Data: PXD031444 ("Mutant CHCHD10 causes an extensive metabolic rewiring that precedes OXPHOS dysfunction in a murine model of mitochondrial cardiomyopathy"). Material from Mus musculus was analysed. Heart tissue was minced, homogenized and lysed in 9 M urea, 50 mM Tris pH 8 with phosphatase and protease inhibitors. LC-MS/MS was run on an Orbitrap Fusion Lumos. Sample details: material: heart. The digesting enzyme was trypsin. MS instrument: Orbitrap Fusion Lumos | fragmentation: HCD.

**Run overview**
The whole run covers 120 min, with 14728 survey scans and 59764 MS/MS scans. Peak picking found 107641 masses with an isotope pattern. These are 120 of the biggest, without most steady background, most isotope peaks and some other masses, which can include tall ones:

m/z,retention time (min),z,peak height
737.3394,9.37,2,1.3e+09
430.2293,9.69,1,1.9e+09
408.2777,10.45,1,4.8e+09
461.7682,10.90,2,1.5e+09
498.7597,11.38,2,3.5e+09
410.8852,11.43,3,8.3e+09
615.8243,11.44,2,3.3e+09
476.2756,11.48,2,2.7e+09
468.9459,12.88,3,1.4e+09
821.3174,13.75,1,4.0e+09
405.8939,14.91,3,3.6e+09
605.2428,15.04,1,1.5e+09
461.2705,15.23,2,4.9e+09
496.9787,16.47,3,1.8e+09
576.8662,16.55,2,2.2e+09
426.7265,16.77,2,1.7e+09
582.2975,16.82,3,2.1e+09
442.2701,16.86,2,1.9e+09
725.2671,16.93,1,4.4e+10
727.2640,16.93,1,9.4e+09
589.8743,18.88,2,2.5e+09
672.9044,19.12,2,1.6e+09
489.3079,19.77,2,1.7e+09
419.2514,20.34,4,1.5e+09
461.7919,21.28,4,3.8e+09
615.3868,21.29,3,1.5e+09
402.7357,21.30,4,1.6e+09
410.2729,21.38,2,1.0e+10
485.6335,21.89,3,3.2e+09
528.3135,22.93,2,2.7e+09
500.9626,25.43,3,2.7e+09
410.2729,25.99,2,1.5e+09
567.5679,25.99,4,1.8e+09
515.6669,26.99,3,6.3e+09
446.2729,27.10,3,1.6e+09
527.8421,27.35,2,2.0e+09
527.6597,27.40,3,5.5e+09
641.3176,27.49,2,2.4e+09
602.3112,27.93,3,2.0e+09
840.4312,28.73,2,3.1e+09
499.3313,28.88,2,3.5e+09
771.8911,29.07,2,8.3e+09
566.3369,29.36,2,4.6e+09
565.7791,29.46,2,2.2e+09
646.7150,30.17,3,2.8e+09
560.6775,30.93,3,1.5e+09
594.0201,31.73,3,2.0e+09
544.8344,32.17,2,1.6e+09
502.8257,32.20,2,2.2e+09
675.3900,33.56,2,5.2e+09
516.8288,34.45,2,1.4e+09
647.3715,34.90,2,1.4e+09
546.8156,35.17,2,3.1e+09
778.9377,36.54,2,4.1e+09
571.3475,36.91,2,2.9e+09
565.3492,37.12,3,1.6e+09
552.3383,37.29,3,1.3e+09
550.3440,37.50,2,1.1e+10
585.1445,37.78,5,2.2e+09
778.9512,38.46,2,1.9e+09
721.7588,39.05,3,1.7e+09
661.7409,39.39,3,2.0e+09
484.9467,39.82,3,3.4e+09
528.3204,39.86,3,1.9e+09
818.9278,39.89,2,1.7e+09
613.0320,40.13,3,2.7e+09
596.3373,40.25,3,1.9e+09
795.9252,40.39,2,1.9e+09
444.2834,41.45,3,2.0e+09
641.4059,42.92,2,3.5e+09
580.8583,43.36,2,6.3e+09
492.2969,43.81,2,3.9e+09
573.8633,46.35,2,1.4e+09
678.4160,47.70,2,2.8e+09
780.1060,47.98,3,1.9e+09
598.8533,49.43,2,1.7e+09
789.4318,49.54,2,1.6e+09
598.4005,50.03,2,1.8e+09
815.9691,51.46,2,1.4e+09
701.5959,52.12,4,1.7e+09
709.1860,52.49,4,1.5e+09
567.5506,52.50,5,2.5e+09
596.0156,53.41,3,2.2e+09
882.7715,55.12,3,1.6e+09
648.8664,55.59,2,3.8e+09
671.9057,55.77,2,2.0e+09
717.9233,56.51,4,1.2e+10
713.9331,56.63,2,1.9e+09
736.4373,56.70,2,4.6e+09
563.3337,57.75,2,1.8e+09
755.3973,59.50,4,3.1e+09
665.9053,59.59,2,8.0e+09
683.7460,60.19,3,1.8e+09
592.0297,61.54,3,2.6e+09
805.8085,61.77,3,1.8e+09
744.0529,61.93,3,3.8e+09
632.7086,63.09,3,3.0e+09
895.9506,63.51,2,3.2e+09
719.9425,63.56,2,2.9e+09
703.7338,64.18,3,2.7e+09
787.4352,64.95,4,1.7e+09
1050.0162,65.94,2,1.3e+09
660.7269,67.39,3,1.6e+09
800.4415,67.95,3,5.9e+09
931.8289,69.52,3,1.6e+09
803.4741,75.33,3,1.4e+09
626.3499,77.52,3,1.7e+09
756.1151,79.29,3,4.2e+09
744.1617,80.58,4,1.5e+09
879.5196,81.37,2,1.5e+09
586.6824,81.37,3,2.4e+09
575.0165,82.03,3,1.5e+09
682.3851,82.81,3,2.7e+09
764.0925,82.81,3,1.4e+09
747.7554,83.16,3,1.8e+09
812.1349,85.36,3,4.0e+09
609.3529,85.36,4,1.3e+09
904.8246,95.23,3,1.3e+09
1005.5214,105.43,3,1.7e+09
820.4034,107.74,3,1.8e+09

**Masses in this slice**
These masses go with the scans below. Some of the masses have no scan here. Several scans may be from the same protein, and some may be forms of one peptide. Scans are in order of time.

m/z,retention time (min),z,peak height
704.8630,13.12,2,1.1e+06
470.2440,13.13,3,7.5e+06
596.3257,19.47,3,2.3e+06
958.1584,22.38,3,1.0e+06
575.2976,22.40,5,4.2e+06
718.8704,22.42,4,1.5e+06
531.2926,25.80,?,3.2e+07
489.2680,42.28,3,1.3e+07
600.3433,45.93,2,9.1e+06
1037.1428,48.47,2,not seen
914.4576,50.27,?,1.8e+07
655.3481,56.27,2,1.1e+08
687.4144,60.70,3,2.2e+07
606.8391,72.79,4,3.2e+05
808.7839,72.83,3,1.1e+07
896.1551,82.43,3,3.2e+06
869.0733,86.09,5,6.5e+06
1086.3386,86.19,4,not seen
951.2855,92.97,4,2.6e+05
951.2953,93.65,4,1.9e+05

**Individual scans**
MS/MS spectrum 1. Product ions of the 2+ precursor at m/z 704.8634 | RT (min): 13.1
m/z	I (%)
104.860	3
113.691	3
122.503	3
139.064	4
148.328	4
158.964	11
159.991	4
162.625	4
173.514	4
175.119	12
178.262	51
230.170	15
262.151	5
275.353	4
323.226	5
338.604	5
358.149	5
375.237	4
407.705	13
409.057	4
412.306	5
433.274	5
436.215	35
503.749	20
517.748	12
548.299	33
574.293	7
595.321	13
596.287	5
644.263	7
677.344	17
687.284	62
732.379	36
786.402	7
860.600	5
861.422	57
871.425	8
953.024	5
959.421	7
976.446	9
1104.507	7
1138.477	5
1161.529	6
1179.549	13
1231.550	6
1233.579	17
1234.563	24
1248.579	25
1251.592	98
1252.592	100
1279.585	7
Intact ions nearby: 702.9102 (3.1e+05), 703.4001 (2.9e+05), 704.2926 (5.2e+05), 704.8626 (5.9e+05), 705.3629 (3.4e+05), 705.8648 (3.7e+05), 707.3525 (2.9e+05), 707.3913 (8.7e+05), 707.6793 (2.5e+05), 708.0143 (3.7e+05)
Sequence: [+304.2071]-QDEHGYISR
Confidence in the match: 99%
Annotation: 175.12 y1 | 262.15 y2 | 358.15 int. HGY | 375.24 y3 | 407.71 b4 2+ | 433.27 b1 | 436.22 b5 2+ | 517.75 b6 2+ | 548.30 b2 | 574.29 b7 2+ | 595.32 y5 | 677.34 b3 | 732.38 y6 | 861.42 y7 | 871.43 b5 | 959.42 y8-NH3 | 976.45 y8

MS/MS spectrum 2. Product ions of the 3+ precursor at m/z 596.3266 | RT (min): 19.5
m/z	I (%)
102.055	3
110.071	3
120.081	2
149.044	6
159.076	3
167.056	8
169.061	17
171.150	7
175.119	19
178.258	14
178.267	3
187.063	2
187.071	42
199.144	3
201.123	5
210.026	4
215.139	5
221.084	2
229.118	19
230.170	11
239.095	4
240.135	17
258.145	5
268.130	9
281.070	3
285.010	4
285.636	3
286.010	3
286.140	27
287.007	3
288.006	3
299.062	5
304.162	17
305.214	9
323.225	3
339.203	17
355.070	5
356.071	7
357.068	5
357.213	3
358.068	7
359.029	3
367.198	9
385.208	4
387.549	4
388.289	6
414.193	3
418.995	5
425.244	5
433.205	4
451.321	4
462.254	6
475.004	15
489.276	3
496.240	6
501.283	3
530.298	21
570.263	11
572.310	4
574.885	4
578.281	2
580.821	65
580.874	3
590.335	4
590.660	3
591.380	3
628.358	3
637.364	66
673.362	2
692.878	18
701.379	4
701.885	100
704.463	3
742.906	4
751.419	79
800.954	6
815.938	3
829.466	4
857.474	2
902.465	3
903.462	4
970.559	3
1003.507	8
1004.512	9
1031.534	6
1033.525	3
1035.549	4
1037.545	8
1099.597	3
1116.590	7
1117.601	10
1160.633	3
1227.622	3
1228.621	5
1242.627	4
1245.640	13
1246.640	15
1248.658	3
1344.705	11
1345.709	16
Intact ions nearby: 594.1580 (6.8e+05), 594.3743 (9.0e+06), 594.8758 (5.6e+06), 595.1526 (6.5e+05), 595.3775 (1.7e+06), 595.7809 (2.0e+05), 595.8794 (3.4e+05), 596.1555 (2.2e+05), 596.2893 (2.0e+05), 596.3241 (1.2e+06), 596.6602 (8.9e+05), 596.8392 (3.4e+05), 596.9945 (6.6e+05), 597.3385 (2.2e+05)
Sequence: EGVVEITGK[+304.2071]HEER
Confidence in the match: 99%
Annotation: 102.06 a1 | 110.07 H immonium | 159.08 a2 | 169.06 b2-H2O | 171.15 int. VV-CO | 175.12 y1 | 187.07 b2 | 199.14 int. VV | 201.12 int. VE-CO | 215.14 int. IT | 229.12 int. VE | 258.15 a3 | 268.13 b3-H2O | 285.64 y4 2+ | 286.14 b3 | 304.16 y2 | 305.21 cleaved tag | 357.21 a4 | 367.20 b4-H2O | 385.21 b4 | 433.21 y3 | 496.24 b5-H2O | 501.28 y10 3+ | 530.30 y6 2+ | 570.26 y4 | 572.31 y7-NH3 2+ | 580.82 y7 2+ | 591.38 int. TGK[+304.2071] | 628.36 y8-H2O 2+ | 637.36 y8 2+ | 692.88 y9-H2O 2+ | 701.89 y9 2+ | 704.46 int. ITGK[+304.2071] | 742.91 y10-NH3 2+ | 751.42 y10 2+ | 800.95 y11 2+ | 829.47 y12 2+ | 1160.63 y7

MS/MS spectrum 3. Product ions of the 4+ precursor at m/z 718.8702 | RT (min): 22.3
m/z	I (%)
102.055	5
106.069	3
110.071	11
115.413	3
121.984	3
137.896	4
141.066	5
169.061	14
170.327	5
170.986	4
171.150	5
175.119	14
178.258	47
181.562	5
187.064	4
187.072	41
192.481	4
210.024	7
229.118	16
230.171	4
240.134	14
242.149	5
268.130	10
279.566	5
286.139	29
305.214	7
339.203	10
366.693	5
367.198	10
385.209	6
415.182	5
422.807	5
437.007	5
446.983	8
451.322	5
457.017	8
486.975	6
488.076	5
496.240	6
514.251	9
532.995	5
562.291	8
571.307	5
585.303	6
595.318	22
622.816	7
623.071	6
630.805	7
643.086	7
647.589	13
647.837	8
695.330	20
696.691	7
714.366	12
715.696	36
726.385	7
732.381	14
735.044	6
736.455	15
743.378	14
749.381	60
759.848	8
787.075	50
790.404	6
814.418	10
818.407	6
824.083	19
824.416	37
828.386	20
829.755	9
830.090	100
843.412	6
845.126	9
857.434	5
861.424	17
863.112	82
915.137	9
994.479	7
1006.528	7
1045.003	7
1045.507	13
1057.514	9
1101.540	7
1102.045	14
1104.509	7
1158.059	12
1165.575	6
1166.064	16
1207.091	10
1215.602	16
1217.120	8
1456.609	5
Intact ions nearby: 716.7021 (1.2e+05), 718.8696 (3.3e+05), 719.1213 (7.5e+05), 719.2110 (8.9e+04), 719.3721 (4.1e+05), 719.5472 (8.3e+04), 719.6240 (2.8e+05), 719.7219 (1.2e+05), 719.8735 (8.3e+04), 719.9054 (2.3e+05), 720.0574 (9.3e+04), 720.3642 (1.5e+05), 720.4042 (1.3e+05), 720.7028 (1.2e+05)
Compared with scan 2, the neutral mass is about 1085.49 Da heavier. Recurring here: that scan's b2, b3, b4 and y1. Moved by the same mass, divided by the ion's charge: scan 2's y4 2+ to 828.39 (y13 2+ here), y10 3+ to 863.11 (y19 3+ here).
Sequence: EGVVEITGK[+304.2071]HEERQDEHGYISR
Confidence in the match: 99%
Annotation: 102.06 a1 | 110.07 H immonium | 169.06 b2-H2O | 175.12 y1 | 187.07 b2 | 229.12 int. VE | 268.13 b3-H2O | 286.14 b3 | 305.21 cleaved tag | 366.69 y6 2+ | 367.20 b4-H2O | 385.21 b4 | 496.24 b5-H2O | 514.25 b5 | 595.32 y5 | 630.81 y10 2+ | 647.59 y19 4+ | 647.84 y19 4+ 13C | 695.33 y11 2+ | 696.69 y14 3+ | 714.37 b16 3+ | 715.70 y15 3+ | 732.38 y6 | 749.38 y16 3+ | 759.85 y12 2+ | 787.08 y17 3+ | 828.39 y13 2+ | 830.09 y18 3+ | 843.41 y7-H2O | 861.42 y7 | 863.11 y19 3+ | 915.14 y21 3+ | 1006.53 b15 2+ | 1104.51 y9

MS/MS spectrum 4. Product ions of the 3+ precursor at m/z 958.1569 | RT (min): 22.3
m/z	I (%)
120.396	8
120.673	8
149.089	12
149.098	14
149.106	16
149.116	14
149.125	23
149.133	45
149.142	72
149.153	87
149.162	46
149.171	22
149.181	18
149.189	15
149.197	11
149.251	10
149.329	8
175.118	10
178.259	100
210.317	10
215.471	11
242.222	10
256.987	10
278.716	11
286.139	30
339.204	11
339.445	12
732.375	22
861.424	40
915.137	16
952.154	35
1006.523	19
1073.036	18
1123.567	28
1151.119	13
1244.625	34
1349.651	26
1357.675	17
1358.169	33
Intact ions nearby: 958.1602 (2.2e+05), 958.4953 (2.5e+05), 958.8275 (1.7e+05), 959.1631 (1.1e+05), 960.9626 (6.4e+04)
Same neutral mass as scan 3, at another charge and at about the same time. Shared peaks include that scan's b3, b15 2+, y1, y6, y7 and y21 3+.
Sequence: EGVVEITGK[+304.2071]HEERQDEHGYISR
Confidence in the match: 90%
Annotation: 175.12 y1 | 286.14 b3 | 732.38 y6 | 861.42 y7 | 915.14 y21 3+ | 952.15 parent-H2O 3+ | 1006.52 b15 2+ | 1073.04 y15 2+ | 1123.57 y16 2+ | 1244.63 y18 2+ | 1349.65 b21 2+

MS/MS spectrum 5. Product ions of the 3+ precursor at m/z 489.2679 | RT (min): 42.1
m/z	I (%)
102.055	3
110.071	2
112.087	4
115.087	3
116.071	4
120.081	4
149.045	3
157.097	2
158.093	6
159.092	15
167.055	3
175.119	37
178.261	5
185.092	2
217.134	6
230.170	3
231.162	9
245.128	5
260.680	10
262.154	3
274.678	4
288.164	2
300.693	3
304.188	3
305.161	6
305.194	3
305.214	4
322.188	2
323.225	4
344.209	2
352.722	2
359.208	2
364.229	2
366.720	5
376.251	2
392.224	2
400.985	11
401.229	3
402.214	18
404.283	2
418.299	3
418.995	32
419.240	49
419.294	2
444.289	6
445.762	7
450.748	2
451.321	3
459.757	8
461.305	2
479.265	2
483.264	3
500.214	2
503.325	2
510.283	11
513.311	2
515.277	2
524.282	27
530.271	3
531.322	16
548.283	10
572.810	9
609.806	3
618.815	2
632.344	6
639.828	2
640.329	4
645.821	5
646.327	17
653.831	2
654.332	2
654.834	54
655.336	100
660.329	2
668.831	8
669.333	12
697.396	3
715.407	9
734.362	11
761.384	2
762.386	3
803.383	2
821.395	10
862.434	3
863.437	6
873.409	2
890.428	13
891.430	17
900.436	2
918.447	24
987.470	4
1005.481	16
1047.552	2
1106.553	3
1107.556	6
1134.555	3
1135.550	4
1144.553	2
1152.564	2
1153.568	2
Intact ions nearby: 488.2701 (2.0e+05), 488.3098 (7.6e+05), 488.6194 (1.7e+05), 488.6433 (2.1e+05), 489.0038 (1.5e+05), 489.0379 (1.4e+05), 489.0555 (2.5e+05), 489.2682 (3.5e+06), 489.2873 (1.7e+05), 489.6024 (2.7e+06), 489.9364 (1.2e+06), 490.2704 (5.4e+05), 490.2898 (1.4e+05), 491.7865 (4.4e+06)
Sequence: [+304.2071]-RSPSWEPFR
Confidence in the match: 99%
Annotation: 102.06 E immonium | 112.09 R-NH3 immonium | 120.08 F immonium | 157.10 int. SP-CO | 158.09 y1-NH3 | 159.09 W immonium | 175.12 y1 | 185.09 int. SP | 217.13 int. PF-CO | 231.16 b1 2+ | 245.13 int. PF | 274.68 b2 2+ | 305.16 y2-NH3 | 305.21 cleaved tag | 322.19 y2 | 366.72 b4 2+ | 401.23 y3-H2O | 402.21 y3-NH3 | 419.24 y3 | 459.76 b5 2+ | 483.26 parent-H2O 3+ | 500.21 int. PSWE | 515.28 b6-H2O 2+ | 524.28 b6 2+ | 530.27 y4-H2O | 531.32 b2-NH3 | 548.28 y4 | 572.81 b7 2+ | 715.41 b4-NH3 | 734.36 y5 | 803.38 y6-H2O | 821.40 y6 | 900.44 y7-H2O | 918.45 y7 | 987.47 y8-H2O | 1005.48 y8 | 1047.55 b6

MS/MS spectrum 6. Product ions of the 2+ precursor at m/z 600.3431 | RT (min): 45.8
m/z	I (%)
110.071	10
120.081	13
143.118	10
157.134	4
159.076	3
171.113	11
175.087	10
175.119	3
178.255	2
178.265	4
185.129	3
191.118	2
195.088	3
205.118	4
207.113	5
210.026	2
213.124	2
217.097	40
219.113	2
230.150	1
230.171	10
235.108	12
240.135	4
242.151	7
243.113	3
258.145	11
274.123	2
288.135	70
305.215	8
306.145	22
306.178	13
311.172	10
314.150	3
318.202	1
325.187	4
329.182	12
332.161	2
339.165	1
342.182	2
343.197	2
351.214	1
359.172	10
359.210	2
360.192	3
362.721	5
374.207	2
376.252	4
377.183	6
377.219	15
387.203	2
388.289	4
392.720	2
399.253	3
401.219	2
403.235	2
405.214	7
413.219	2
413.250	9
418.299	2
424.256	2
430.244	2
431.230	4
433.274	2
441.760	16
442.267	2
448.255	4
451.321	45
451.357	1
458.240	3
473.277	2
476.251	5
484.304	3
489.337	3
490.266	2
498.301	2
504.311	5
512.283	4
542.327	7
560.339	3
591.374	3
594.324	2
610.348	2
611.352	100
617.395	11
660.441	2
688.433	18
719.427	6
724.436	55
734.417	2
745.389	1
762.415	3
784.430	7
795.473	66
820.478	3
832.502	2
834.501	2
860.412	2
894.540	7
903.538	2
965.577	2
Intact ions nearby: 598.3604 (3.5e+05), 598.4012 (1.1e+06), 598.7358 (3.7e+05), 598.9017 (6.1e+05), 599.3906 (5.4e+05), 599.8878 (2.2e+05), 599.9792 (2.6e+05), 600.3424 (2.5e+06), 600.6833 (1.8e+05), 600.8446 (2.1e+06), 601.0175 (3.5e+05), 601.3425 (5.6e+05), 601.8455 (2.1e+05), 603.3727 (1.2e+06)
Sequence: FSAVALC[+57.0215]K[+304.2071]
Confidence in the match: 99%
Annotation: 120.08 F immonium | 143.12 int. AV-CO | 157.13 int. AL-CO | 159.08 int. SA | 171.11 int. AV | 185.13 int. AL | 207.11 a2 | 217.10 b2-H2O | 235.11 b2 | 240.14 int. SAV-H2O | 242.15 int. AVA | 258.15 int. SAV | 274.12 int. LC[+57.0215] | 288.14 b3-H2O | 305.22 cleaved tag | 306.15 b3 | 329.18 int. SAVA | 377.22 a4 | 387.20 b4-H2O | 405.21 b4 | 448.26 a5 | 451.32 y1 | 458.24 b5-H2O | 476.25 b5 | 594.32 y2-NH3 | 611.35 y2 | 724.44 y3 | 795.47 y4 | 894.54 y5 | 965.58 y6

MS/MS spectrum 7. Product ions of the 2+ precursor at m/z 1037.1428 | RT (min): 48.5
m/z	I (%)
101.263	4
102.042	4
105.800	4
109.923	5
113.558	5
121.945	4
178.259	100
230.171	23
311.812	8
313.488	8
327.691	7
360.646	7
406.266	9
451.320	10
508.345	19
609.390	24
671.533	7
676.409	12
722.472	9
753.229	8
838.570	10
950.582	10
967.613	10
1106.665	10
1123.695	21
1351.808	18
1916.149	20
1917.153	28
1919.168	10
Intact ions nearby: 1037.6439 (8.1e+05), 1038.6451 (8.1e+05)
Sequence: [+304.2071]-TK[+304.2071]EGVVEITGK[+304.2071]
Confidence in the match: 99%
Annotation: 406.27 b1 | 451.32 y1 | 508.35 y2 | 609.39 y3 | 676.41 b7 2+ | 722.47 y4 | 838.57 b2 | 950.58 y6 | 967.61 b3 | 1106.67 y8 | 1123.70 b5 | 1351.81 b7

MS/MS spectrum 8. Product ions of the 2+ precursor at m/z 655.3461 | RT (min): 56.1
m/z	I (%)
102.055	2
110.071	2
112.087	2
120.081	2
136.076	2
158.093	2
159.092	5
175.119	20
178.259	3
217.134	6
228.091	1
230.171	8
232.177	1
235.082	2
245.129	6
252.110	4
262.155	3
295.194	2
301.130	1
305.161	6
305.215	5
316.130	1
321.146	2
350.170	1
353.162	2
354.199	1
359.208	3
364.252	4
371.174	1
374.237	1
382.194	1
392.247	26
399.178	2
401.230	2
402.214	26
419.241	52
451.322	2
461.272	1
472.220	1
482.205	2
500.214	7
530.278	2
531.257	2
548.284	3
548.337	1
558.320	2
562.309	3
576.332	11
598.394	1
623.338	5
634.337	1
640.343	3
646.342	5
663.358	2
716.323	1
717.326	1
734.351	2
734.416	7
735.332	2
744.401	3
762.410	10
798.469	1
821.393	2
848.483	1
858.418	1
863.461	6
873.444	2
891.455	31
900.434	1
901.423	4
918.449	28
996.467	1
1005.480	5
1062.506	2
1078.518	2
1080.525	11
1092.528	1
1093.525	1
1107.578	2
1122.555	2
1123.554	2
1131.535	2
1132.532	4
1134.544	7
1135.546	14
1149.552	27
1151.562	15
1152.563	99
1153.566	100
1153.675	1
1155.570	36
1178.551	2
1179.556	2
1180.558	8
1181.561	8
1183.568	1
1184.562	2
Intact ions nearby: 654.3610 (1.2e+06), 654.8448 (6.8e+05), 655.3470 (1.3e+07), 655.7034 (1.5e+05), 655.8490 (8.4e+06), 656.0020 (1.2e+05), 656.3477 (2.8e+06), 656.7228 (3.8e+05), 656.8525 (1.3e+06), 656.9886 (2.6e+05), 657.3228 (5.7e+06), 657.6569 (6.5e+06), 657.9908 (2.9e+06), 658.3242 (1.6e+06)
Relative to scan 5, the neutral mass is about 156.10 Da lighter. Recurring here: that scan's y1, y3, y4, y6 and y7. Shifted by that mass: that scan's b6 to 891.46 (b5 here).
Sequence: [+304.2071]-SPSWEPFR
Confidence in the match: 99%
Annotation: 102.06 E immonium | 112.09 R-NH3 immonium | 120.08 F immonium | 158.09 y1-NH3 | 159.09 W immonium | 175.12 y1 | 305.16 y2-NH3 | 305.22 cleaved tag | 353.16 int. PSW-H2O | 364.25 a1 | 371.17 int. PSW | 392.25 b1 | 401.23 y3-H2O | 402.21 y3-NH3 | 419.24 y3 | 500.21 int. PSWE | 530.28 y4-H2O | 531.26 y4-NH3 | 548.28 y4 | 548.34 a3 | 558.32 b3-H2O | 576.33 b3 | 646.34 parent-H2O 2+ | 734.42 a4 | 744.40 b4-H2O | 762.41 b4 | 821.39 y6 | 863.46 a5 | 873.44 b5-H2O | 891.46 b5 | 900.43 y7-H2O | 901.42 y7-NH3 | 918.45 y7

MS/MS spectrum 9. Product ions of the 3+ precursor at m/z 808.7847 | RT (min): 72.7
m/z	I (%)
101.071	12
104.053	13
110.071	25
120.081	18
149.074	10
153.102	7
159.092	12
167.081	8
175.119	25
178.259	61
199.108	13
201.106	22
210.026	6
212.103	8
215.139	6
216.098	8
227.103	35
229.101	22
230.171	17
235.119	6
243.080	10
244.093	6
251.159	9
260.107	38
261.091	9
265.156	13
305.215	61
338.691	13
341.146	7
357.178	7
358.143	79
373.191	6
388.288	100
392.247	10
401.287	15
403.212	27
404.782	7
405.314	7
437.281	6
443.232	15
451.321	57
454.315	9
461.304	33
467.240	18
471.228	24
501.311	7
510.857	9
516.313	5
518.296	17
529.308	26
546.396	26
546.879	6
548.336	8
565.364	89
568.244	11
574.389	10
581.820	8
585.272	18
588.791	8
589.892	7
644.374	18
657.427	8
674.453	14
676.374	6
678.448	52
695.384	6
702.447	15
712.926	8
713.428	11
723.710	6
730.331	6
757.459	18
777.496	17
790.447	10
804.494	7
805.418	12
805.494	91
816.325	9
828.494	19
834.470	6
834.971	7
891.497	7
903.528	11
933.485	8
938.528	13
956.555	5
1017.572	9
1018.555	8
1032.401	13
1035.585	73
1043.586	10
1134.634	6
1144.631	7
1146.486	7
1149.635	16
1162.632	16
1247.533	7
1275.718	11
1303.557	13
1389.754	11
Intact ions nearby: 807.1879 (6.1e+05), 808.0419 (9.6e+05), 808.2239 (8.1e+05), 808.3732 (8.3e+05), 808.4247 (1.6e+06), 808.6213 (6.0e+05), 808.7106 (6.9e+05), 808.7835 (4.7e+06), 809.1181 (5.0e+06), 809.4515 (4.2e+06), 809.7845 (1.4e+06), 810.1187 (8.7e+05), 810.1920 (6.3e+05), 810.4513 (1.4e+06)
Sequence: MQLK[+304.2071]PMEINPEMLNK[+304.2071]
Confidence in the match: 99%
Annotation: 101.07 Q immonium | 104.05 M immonium | 243.08 b2-NH3 | 260.11 b2 | 305.22 cleaved tag | 341.15 int. NPE | 357.18 int. EIN | 358.14 int. PME | 373.19 b3 | 451.32 y1 | 471.23 int. PMEI | 518.30 y6 2+ | 548.34 y2-NH3 | 565.36 y2 | 581.82 b7 2+ | 585.27 int. PMEIN | 674.45 int. QLK[+304.2071] | 678.45 y3 | 695.38 b9 2+ | 777.50 a4 | 790.45 int. K[+304.2071]PME | 805.49 b4 | 938.53 y5 | 1017.57 y6-H2O | 1018.56 y6-NH3 | 1035.59 y6 | 1134.63 a7 | 1149.64 y7 | 1162.63 b7 | 1275.72 b8 | 1389.75 b9

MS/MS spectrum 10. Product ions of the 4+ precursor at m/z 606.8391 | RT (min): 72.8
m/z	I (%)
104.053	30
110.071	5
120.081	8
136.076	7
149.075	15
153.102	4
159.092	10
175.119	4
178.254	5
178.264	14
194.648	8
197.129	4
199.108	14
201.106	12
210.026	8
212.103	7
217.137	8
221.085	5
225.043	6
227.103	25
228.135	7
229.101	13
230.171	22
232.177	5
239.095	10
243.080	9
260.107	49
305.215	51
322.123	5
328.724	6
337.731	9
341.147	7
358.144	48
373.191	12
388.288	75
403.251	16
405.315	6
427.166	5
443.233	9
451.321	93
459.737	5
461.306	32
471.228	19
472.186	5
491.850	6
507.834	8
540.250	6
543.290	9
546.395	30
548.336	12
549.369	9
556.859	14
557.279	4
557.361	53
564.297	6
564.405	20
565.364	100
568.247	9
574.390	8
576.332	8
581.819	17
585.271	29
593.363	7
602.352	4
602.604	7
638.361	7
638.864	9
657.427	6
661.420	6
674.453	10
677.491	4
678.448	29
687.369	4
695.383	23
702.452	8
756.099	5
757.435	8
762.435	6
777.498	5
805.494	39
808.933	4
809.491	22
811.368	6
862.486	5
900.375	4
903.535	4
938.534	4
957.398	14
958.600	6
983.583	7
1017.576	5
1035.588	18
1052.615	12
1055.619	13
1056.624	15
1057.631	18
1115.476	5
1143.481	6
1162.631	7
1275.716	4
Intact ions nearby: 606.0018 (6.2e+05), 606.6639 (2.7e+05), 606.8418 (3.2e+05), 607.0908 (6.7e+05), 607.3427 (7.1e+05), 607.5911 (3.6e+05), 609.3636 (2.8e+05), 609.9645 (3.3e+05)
The same neutral mass as scan 9, in a different charge state and at about the same time. Recurring here: that scan's b7 2+, b8, b9 2+, y1, y2, y3, y5 and y6.
Sequence: MQLK[+304.2071]PMEINPEMLNK[+304.2071]
Confidence in the match: 99%
Annotation: 104.05 M immonium | 243.08 b2-NH3 | 260.11 b2 | 305.22 cleaved tag | 341.15 int. NPE | 358.14 int. PME | 373.19 b3 | 403.25 b4 2+ | 451.32 y1 | 471.23 int. PMEI | 472.19 int. NPEM | 548.34 y2-NH3 | 565.36 y2 | 581.82 b7 2+ | 585.27 int. PMEIN | 638.36 b8 2+ | 638.86 b8 2+ 13C | 661.42 y3-NH3 | 674.45 int. QLK[+304.2071] | 678.45 y3 | 687.37 y9-H2O 2+ | 695.38 b9 2+ | 777.50 a4 | 805.49 b4 | 809.49 y4 | 938.53 y5 | 1017.58 y6-H2O | 1035.59 y6 | 1162.63 b7 | 1275.72 b8

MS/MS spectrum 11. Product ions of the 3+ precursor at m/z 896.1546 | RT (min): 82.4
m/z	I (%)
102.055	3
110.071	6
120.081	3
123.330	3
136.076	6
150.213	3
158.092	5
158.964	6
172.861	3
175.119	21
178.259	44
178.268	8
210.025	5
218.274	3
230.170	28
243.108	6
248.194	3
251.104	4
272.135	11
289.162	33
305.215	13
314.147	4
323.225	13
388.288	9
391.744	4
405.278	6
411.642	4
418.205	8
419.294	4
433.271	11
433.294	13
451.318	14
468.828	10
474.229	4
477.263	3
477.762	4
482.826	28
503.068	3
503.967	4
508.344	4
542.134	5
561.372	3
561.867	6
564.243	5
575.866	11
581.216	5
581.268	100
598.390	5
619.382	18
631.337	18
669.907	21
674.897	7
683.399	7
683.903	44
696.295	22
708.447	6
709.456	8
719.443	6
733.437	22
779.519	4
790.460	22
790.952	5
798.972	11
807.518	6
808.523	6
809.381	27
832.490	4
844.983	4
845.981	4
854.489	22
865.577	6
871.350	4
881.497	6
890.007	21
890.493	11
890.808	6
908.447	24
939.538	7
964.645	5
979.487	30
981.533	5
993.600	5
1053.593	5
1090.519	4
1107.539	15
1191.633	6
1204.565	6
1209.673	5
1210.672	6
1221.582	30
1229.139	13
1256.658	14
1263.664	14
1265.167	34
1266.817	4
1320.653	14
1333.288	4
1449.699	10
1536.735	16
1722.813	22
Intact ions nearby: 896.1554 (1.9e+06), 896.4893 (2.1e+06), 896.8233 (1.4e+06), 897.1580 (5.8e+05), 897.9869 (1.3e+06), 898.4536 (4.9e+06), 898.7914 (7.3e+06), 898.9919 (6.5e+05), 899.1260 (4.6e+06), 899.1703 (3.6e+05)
Sequence: [+304.2071]-QK[+304.2071]VWSEVNQAVLDYENR
Confidence in the match: 99%
Annotation: 102.06 E immonium | 136.08 Y immonium | 158.09 y1-NH3 | 175.12 y1 | 243.11 int. NQ | 272.14 y2-NH3 | 289.16 y2 | 305.22 cleaved tag | 314.15 int. NQA | 405.28 a1 | 418.21 y3 | 433.27 b1 | 433.29 b2 2+ | 482.83 b3 2+ | 564.24 y4-NH3 | 575.87 b4 2+ | 581.27 y4 | 619.38 b5 2+ | 674.90 b6-H2O 2+ | 683.90 b6 2+ | 696.30 y5 | 733.44 b7 2+ | 790.46 b8 2+ | 809.38 y6 | 845.98 b9-NH3 2+ | 854.49 b9 2+ | 865.58 b2 | 881.50 b10-NH3 2+ | 890.01 b10 2+ | 908.45 y7 | 939.54 b11 2+ | 964.65 b3 | 979.49 y8 | 1053.59 b13 2+ | 1090.52 y9-NH3 | 1107.54 y9 | 1204.57 y10-NH3 | 1221.58 y10 | 1320.65 y11 | 1449.70 y12 | 1536.74 y13 | 1722.81 y14

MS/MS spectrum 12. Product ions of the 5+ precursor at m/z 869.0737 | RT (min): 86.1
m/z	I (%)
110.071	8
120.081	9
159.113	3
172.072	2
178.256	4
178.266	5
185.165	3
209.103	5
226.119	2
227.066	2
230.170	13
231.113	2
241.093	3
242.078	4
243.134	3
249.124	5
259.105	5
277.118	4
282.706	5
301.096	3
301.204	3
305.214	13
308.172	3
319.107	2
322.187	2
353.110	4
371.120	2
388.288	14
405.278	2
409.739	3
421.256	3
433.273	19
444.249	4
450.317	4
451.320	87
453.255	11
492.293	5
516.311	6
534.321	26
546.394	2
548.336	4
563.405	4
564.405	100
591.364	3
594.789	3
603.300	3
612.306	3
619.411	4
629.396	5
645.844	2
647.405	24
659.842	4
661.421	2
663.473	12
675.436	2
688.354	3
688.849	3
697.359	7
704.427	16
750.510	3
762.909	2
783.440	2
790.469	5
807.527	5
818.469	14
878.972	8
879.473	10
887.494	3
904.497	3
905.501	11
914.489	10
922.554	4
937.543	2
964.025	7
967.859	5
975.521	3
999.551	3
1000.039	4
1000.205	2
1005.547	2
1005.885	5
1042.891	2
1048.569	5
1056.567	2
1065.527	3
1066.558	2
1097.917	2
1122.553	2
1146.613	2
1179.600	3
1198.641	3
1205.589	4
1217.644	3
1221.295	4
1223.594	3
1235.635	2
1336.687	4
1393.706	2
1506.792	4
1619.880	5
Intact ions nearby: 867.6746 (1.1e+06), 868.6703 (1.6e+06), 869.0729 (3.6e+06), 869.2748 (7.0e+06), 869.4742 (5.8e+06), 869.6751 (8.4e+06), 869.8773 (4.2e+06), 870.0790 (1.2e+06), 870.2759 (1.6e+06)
Sequence: [+304.2071]-QTIGNSC[+57.0215]GTIGLIHAVANNQDK[+304.2071]LEFEDGSVLK[+304.2071]
Confidence in the match: 99%
Annotation: 110.07 H immonium | 120.08 F immonium | 172.07 int. GN | 209.10 int. HA | 241.09 int. GNS-H2O | 243.13 int. LE | 249.12 int. EF-CO | 259.11 int. GNS | 277.12 int. EF | 282.71 y2 2+ | 301.10 int. C[+57.0215]GT-H2O | 305.21 cleaved tag | 308.17 int. HAV | 319.11 int. C[+57.0215]GT | 322.19 int. IHA | 405.28 a1 | 421.26 int. GLIH | 433.27 b1 | 451.32 y1 | 516.31 b2-H2O | 534.32 b2 | 546.39 y2-H2O | 548.34 int. DK[+304.2071] | 564.41 y2 | 619.41 a3 | 629.40 b3-H2O | 647.41 b3 | 661.42 int. DK[+304.2071]L | 663.47 y3 | 675.44 int. K[+304.2071]LE | 704.43 b4 | 750.51 y4 | 790.47 int. DK[+304.2071]LE | 807.53 y5 | 818.47 b5 | 878.97 b14 2+ | 879.47 b14 2+ 13C | 887.49 b6-H2O | 905.50 b6 | 914.49 b15 2+ | 922.55 y6 | 964.03 b16 2+ | 967.86 b22 3+ | 999.55 b17 2+ | 1005.55 b23 3+ | 1005.89 b23 3+ 13C | 1048.57 b24 3+ | 1056.57 b18 2+ | 1065.53 b7 | 1122.55 b8 | 1205.59 b9-H2O | 1223.59 b9 | 1336.69 b10 | 1393.71 b11 | 1506.79 b12 | 1619.88 b13

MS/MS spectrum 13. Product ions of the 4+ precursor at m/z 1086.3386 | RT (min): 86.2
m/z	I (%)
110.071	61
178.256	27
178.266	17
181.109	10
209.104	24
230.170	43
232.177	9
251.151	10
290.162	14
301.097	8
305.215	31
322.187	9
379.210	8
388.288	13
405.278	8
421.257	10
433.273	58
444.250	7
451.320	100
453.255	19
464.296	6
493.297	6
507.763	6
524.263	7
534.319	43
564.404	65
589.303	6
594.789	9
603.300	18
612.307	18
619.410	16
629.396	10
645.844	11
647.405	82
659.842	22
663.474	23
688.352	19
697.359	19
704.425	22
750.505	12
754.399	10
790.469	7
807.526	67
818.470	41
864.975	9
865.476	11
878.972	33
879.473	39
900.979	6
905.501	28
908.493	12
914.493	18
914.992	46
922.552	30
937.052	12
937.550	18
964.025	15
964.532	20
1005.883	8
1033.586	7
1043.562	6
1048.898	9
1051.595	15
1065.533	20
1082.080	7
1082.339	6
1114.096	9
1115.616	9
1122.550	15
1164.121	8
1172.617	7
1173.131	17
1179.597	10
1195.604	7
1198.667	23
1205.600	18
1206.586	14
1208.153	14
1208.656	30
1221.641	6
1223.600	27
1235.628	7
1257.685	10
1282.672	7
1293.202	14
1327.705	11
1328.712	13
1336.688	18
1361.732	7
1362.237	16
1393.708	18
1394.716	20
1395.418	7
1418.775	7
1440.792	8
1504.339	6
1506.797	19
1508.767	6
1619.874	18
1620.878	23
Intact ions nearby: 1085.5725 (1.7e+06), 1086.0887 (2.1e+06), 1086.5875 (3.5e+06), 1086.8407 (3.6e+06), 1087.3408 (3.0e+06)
Compared with scan 12, the neutral mass is about 0.99 Da heavier. Shared peaks include scan 12's b15 2+, b16 2+, y1, y2, y3, y4, y5 and y6. Moved by the same mass, divided by the ion's charge: that scan's b23 3+ to 1005.88, b24 3+ to 1048.90.
Sequence: [+304.2071]-QTIGNSC[+57.0215]GTIGLIHAVAN[+0.9840]NQDK[+304.2071]LEFEDGSVLK[+304.2071]
Confidence in the match: 60%
Not ruled out: [+304.2071]-QTIGNSC[+57.0215]GTIGLIHAVANNQDK[+304.2071]LEFEDGSVLK[+304.2071] with an M+1 precursor (confidence 20%); [+304.2071]-QTIGNSC[+57.0215]GTIGLIHAVANN[+0.9840]QDK[+304.2071]LEFEDGSVLK[+304.2071] (confidence 10%)
Annotation, taking the likeliest candidate: 110.07 H immonium | 181.11 int. HA-CO | 209.10 int. HA | 251.15 int. IH | 305.22 cleaved tag | 322.19 int. IHA | 379.21 int. HAVA | 405.28 a1 | 421.26 int. GLIH | 433.27 b1 | 451.32 y1 | 534.32 b2 | 564.40 y2 | 619.41 a3 | 629.40 b3-H2O | 647.41 b3 | 663.47 y3 | 704.43 b4 | 750.51 y4 | 790.47 int. DK[+304.2071]LE | 807.53 y5 | 818.47 b5 | 878.97 b14 2+ | 879.47 b14 2+ 13C | 905.50 b6 | 908.49 y19 3+ | 914.49 b15 2+ | 922.55 y6 | 937.05 y11 2+ | 937.55 y11 2+ 13C | 964.03 b16 2+ | 964.53 b16 2+ 13C | 1005.88 b23 3+ | 1033.59 y7-H2O | 1048.90 b24 3+ | 1051.60 y7 | 1065.53 b7 | 1082.08 parent-NH3 4+ | 1082.34 parent-NH3 4+ 13C | 1115.62 y14 2+ | 1122.55 b8 | 1164.12 y15-H2O 2+ | 1173.13 y15 2+ | 1195.60 a9 | 1198.67 y8 | 1205.60 b9-H2O | 1206.59 b9-NH3 | 1208.66 y16 2+ | 1223.60 b9 | 1235.63 b21 2+ | 1327.71 y9 | 1328.71 y9 13C | 1336.69 b10 | 1362.24 y19 2+ | 1393.71 b11 | 1394.72 b11 13C | 1418.78 y20 2+ | 1440.79 y10 | 1506.80 b12 | 1619.87 b13 | 1620.88 b13 13C

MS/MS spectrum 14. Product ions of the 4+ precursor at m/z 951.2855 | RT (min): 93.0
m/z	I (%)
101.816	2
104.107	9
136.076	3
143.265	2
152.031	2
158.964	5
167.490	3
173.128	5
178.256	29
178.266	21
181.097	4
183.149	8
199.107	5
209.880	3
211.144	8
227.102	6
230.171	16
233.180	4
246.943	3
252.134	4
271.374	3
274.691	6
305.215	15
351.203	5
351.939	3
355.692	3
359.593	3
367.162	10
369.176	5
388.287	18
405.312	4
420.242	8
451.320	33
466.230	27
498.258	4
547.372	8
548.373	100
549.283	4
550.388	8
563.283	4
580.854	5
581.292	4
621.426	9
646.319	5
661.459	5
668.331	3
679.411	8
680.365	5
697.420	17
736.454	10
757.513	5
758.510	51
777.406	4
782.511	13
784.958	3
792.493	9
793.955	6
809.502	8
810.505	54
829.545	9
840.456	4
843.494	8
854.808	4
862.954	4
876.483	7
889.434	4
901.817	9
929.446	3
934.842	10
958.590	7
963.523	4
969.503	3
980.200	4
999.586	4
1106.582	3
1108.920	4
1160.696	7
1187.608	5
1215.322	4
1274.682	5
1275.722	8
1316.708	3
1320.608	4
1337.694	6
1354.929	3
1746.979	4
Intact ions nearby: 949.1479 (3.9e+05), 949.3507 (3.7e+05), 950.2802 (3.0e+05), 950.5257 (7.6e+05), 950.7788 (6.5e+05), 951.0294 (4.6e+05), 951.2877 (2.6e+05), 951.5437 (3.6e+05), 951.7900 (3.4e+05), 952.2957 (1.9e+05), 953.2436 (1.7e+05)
Sequence: K[+304.2071]YTLPPGVDPTLVSSSLSPEGTLTVEAPLPK[+304.2071]
Confidence in the match: 60%
Not ruled out: [+304.2071]-KYTLPPGVDPTLVSSSLSPEGTLTVEAPLPK[+304.2071] (confidence 30%)
The site of the modification is ambiguous.
Annotation, taking the likeliest candidate: 136.08 Y immonium | 181.10 int. PT-H2O | 183.15 int. LP-CO | 199.11 int. PT | 211.14 int. LP | 227.10 int. PE | 252.13 int. PPG | 274.69 y2 2+ | 305.22 cleaved tag | 351.20 int. PPGV | 369.18 int. PGVD | 405.31 a1 | 451.32 y1 | 466.23 int. PPGVD | 498.26 int. PEGTL | 548.37 y2 | 563.28 int. PPGVDP | 580.85 b8 2+ | 661.46 y3 | 679.41 b3-H2O | 697.42 b3 | 758.51 y4 | 782.51 a4 | 784.96 b12-H2O 2+ | 792.49 b4-H2O | 793.96 b12 2+ | 810.51 b4 | 829.55 y5 | 843.49 b13 2+ | 958.59 y6 | 1160.70 b8 | 1275.72 b9

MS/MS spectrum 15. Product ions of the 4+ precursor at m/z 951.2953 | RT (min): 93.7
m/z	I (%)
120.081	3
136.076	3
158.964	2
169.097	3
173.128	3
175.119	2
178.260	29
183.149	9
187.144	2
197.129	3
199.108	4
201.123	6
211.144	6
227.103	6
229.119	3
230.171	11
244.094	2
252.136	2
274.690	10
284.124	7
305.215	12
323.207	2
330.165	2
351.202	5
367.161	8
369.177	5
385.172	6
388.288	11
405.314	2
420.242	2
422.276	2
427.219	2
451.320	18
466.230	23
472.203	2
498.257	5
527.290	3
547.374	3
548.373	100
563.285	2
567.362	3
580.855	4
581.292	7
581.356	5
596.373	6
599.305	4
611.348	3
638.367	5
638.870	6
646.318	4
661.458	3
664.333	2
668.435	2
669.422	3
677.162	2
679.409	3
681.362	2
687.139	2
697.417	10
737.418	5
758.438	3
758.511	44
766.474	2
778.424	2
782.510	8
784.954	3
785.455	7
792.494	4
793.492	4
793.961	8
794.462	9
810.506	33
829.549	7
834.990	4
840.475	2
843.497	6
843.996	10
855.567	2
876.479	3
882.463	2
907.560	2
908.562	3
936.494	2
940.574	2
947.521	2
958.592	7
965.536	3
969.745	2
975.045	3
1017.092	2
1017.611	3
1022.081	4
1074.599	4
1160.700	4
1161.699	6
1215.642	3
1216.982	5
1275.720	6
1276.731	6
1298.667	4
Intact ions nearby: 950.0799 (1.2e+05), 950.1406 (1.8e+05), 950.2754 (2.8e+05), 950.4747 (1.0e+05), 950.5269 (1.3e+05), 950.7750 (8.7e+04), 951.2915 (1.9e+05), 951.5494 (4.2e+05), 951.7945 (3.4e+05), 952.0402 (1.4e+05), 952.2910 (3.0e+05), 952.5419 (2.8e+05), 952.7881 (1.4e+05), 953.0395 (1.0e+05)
Sequence: [+304.2071]-KYTLPPGVDPTLVSSSLSPEGTLTVEAPLPK[+304.2071]
Confidence in the match: 50%
Not ruled out: K[+304.2071]YTLPPGVDPTLVSSSLSPEGTLTVEAPLPK[+304.2071] (confidence 45%)
The site of the modification is ambiguous.
Annotation, taking the likeliest candidate: 136.08 Y immonium | 169.10 int. AP | 173.13 int. SL-CO | 183.15 int. LP-CO | 199.11 int. PT | 201.12 int. SL | 211.14 int. LP | 227.10 int. PE | 229.12 int. VE | 252.14 int. PPG | 274.69 y2 2+ | 284.12 int. PEG | 305.22 cleaved tag | 330.17 int. TVE | 351.20 int. PPGV | 369.18 int. PGVD | 385.17 int. PEGT | 405.31 a1 | 427.22 int. DPTL | 451.32 y1 | 466.23 int. PPGVD | 498.26 int. PEGTL | 548.37 y2 | 563.29 int. PPGVDP | 580.86 b8 2+ | 581.36 b8 2+ 13C | 596.37 b2 | 599.31 int. PEGTLT | 638.37 b9 2+ | 638.87 b9 2+ 13C | 661.46 y3 | 669.42 a3 | 679.41 b3-H2O | 697.42 b3 | 737.42 b11 2+ | 758.51 y4 | 782.51 a4 | 784.95 b12-H2O 2+ | 792.49 b4-H2O | 793.96 b12 2+ | 794.46 b12 2+ 13C | 810.51 b4 | 829.55 y5 | 843.50 b13 2+ | 844.00 b13 2+ 13C | 907.56 b5 | 908.56 b5 13C | 940.57 y6-H2O | 958.59 y6 | 965.54 b16-NH3 2+ | 1022.08 b17-NH3 2+ | 1160.70 b8 | 1275.72 b9 | 1276.73 b9 13C

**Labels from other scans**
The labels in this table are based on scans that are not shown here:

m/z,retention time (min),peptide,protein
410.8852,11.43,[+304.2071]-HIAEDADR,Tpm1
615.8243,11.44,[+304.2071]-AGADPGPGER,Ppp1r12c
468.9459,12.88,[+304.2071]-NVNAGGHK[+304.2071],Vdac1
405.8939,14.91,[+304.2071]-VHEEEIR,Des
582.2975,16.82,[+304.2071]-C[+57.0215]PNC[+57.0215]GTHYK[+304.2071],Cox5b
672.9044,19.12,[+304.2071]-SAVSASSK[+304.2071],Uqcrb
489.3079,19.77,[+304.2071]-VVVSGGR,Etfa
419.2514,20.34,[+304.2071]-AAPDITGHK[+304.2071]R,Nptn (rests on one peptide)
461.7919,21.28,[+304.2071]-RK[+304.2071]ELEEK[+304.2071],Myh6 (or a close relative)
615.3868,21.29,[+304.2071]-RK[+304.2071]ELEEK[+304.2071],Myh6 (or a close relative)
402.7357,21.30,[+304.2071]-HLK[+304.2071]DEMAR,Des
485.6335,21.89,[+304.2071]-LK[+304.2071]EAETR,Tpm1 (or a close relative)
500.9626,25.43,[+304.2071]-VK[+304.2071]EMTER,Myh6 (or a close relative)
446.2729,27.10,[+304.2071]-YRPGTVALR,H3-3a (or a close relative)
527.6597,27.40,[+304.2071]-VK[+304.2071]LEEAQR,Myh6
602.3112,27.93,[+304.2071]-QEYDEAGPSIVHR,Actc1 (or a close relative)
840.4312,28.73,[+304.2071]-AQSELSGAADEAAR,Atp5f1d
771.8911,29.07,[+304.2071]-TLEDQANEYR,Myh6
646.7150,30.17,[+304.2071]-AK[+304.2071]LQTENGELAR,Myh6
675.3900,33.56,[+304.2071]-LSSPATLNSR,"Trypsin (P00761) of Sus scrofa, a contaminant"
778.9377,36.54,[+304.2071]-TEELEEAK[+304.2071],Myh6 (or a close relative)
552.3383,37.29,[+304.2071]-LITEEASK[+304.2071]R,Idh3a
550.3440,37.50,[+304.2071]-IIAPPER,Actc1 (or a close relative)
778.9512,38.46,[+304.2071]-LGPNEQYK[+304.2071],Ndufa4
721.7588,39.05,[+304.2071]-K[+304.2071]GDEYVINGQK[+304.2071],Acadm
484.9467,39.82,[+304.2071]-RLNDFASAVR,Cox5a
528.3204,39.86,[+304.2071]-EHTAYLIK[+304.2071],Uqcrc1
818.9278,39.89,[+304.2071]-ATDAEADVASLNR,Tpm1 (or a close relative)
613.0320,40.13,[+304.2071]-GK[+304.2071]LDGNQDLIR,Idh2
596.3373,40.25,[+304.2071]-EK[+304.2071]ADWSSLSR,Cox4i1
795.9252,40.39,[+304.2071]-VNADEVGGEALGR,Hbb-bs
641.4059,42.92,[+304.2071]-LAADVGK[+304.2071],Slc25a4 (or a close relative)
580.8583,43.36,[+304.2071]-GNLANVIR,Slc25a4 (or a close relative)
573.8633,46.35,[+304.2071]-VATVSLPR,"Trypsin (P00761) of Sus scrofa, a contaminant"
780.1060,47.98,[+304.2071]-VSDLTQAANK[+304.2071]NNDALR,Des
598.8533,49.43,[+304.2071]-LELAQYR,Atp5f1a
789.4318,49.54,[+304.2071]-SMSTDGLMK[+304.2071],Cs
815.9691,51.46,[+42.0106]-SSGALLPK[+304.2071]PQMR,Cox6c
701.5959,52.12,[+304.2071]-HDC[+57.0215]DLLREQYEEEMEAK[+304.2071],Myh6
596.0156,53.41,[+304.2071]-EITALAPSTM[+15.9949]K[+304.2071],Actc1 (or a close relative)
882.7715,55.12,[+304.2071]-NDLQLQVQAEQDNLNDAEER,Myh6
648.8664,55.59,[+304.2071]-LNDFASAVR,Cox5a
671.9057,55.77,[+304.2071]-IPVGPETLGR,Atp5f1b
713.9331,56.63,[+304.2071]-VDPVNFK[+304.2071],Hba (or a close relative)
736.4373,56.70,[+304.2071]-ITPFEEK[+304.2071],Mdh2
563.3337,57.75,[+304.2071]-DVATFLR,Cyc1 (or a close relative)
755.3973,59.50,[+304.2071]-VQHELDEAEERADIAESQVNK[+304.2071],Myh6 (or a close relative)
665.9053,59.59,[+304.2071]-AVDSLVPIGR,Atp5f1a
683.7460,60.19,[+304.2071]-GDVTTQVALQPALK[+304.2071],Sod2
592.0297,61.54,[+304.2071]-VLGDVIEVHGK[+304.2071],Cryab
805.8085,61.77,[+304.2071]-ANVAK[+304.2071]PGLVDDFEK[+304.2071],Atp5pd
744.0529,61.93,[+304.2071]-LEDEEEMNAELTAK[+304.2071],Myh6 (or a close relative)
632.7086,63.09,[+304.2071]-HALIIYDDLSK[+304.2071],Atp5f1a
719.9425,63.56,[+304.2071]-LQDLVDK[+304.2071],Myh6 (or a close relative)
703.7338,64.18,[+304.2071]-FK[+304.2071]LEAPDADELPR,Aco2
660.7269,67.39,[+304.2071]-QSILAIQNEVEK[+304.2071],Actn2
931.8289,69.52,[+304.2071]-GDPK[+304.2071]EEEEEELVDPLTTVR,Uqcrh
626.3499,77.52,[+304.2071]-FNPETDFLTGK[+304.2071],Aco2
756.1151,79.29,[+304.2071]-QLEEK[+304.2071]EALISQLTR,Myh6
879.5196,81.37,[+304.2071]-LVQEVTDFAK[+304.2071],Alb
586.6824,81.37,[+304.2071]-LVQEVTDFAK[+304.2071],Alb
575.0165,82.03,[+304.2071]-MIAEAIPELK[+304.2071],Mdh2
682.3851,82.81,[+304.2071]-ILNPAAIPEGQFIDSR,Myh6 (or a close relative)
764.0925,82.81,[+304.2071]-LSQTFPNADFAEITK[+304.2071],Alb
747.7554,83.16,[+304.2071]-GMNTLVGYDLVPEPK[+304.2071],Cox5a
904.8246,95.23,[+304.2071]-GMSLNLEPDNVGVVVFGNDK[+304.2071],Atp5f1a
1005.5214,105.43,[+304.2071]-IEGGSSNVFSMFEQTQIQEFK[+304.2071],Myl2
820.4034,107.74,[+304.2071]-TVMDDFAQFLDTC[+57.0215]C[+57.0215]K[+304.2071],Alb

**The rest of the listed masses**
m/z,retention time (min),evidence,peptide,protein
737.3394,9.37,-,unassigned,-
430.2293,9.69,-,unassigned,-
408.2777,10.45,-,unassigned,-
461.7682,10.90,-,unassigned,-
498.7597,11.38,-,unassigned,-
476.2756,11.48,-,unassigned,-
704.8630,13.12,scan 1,[+304.2071]-QDEHGYISR,Hspb1
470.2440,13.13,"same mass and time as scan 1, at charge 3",[+304.2071]-QDEHGYISR,Hspb1
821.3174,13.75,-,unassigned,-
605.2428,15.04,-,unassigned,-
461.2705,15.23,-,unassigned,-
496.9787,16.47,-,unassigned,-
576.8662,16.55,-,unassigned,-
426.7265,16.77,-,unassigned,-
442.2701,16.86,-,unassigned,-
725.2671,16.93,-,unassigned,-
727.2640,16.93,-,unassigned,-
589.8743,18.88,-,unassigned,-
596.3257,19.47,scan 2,EGVVEITGK[+304.2071]HEER,Hspb1
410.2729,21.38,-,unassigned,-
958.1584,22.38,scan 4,EGVVEITGK[+304.2071]HEERQDEHGYISR,Hspb1
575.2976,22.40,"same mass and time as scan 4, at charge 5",EGVVEITGK[+304.2071]HEERQDEHGYISR,Hspb1
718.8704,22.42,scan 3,EGVVEITGK[+304.2071]HEERQDEHGYISR,Hspb1
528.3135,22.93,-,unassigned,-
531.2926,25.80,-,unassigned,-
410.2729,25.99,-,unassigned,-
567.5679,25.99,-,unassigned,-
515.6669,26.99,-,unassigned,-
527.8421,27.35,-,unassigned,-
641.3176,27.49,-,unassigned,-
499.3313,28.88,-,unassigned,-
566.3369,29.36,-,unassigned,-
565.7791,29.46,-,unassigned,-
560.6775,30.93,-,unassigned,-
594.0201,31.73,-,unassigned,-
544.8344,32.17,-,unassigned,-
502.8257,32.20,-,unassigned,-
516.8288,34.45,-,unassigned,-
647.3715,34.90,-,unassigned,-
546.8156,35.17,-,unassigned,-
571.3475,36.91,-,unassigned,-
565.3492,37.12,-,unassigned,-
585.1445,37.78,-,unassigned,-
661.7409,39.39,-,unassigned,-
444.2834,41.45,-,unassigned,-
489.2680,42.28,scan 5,[+304.2071]-RSPSWEPFR,Hspb1
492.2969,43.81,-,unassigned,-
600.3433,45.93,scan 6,FSAVALC[+57.0215]K[+304.2071],Uchl1
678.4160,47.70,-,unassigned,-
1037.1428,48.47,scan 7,[+304.2071]-TK[+304.2071]EGVVEITGK[+304.2071],Hspb1
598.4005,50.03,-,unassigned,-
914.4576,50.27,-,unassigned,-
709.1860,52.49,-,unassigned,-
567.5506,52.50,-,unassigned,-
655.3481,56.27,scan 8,[+304.2071]-SPSWEPFR,Hspb1
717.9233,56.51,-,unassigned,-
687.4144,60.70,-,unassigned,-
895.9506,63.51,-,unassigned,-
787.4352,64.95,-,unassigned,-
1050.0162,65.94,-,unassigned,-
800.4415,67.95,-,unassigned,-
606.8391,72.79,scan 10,MQLK[+304.2071]PMEINPEMLNK[+304.2071],Uchl1
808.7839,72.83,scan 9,MQLK[+304.2071]PMEINPEMLNK[+304.2071],Uchl1
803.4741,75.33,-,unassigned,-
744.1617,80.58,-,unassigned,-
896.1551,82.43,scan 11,[+304.2071]-QK[+304.2071]VWSEVNQAVLDYENR,Gid8
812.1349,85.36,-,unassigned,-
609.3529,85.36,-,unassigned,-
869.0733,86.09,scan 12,[+304.2071]-QTIGNSC[+57.0215]GTIGLIHAVANNQDK[+304.2071]LEFEDGSVLK[+304.2071],Uchl1
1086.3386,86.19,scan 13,[+304.2071]-QTIGNSC[+57.0215]GTIGLIHAVAN[+0.9840]NQDK[+304.2071]LEFEDGSVLK[+304.2071] (modification uncertain),Uchl1
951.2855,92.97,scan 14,K[+304.2071]YTLPPGVDPTLVSSSLSPEGTLTVEAPLPK[+304.2071] (site uncertain),Hspb1
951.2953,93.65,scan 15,[+304.2071]-KYTLPPGVDPTLVSSSLSPEGTLTVEAPLPK[+304.2071] (site uncertain),Hspb1

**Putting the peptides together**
- Scans 1, 2, 3, 4, 5, 7, 8, 14 and 15: 7 peptides of Heat shock protein beta-1 (Hspb1, P14602). These scans cover residues 12-20, 117-140 and 145-175 of its 209 residues.
- Scans 6, 9, 10, 12 and 13: 3 peptides of Ubiquitin carboxyl-terminal hydrolase isozyme L1 (Uchl1, Q9R0P9). These scans cover residues 1-15, 84-115 and 214-221 of its 223 residues.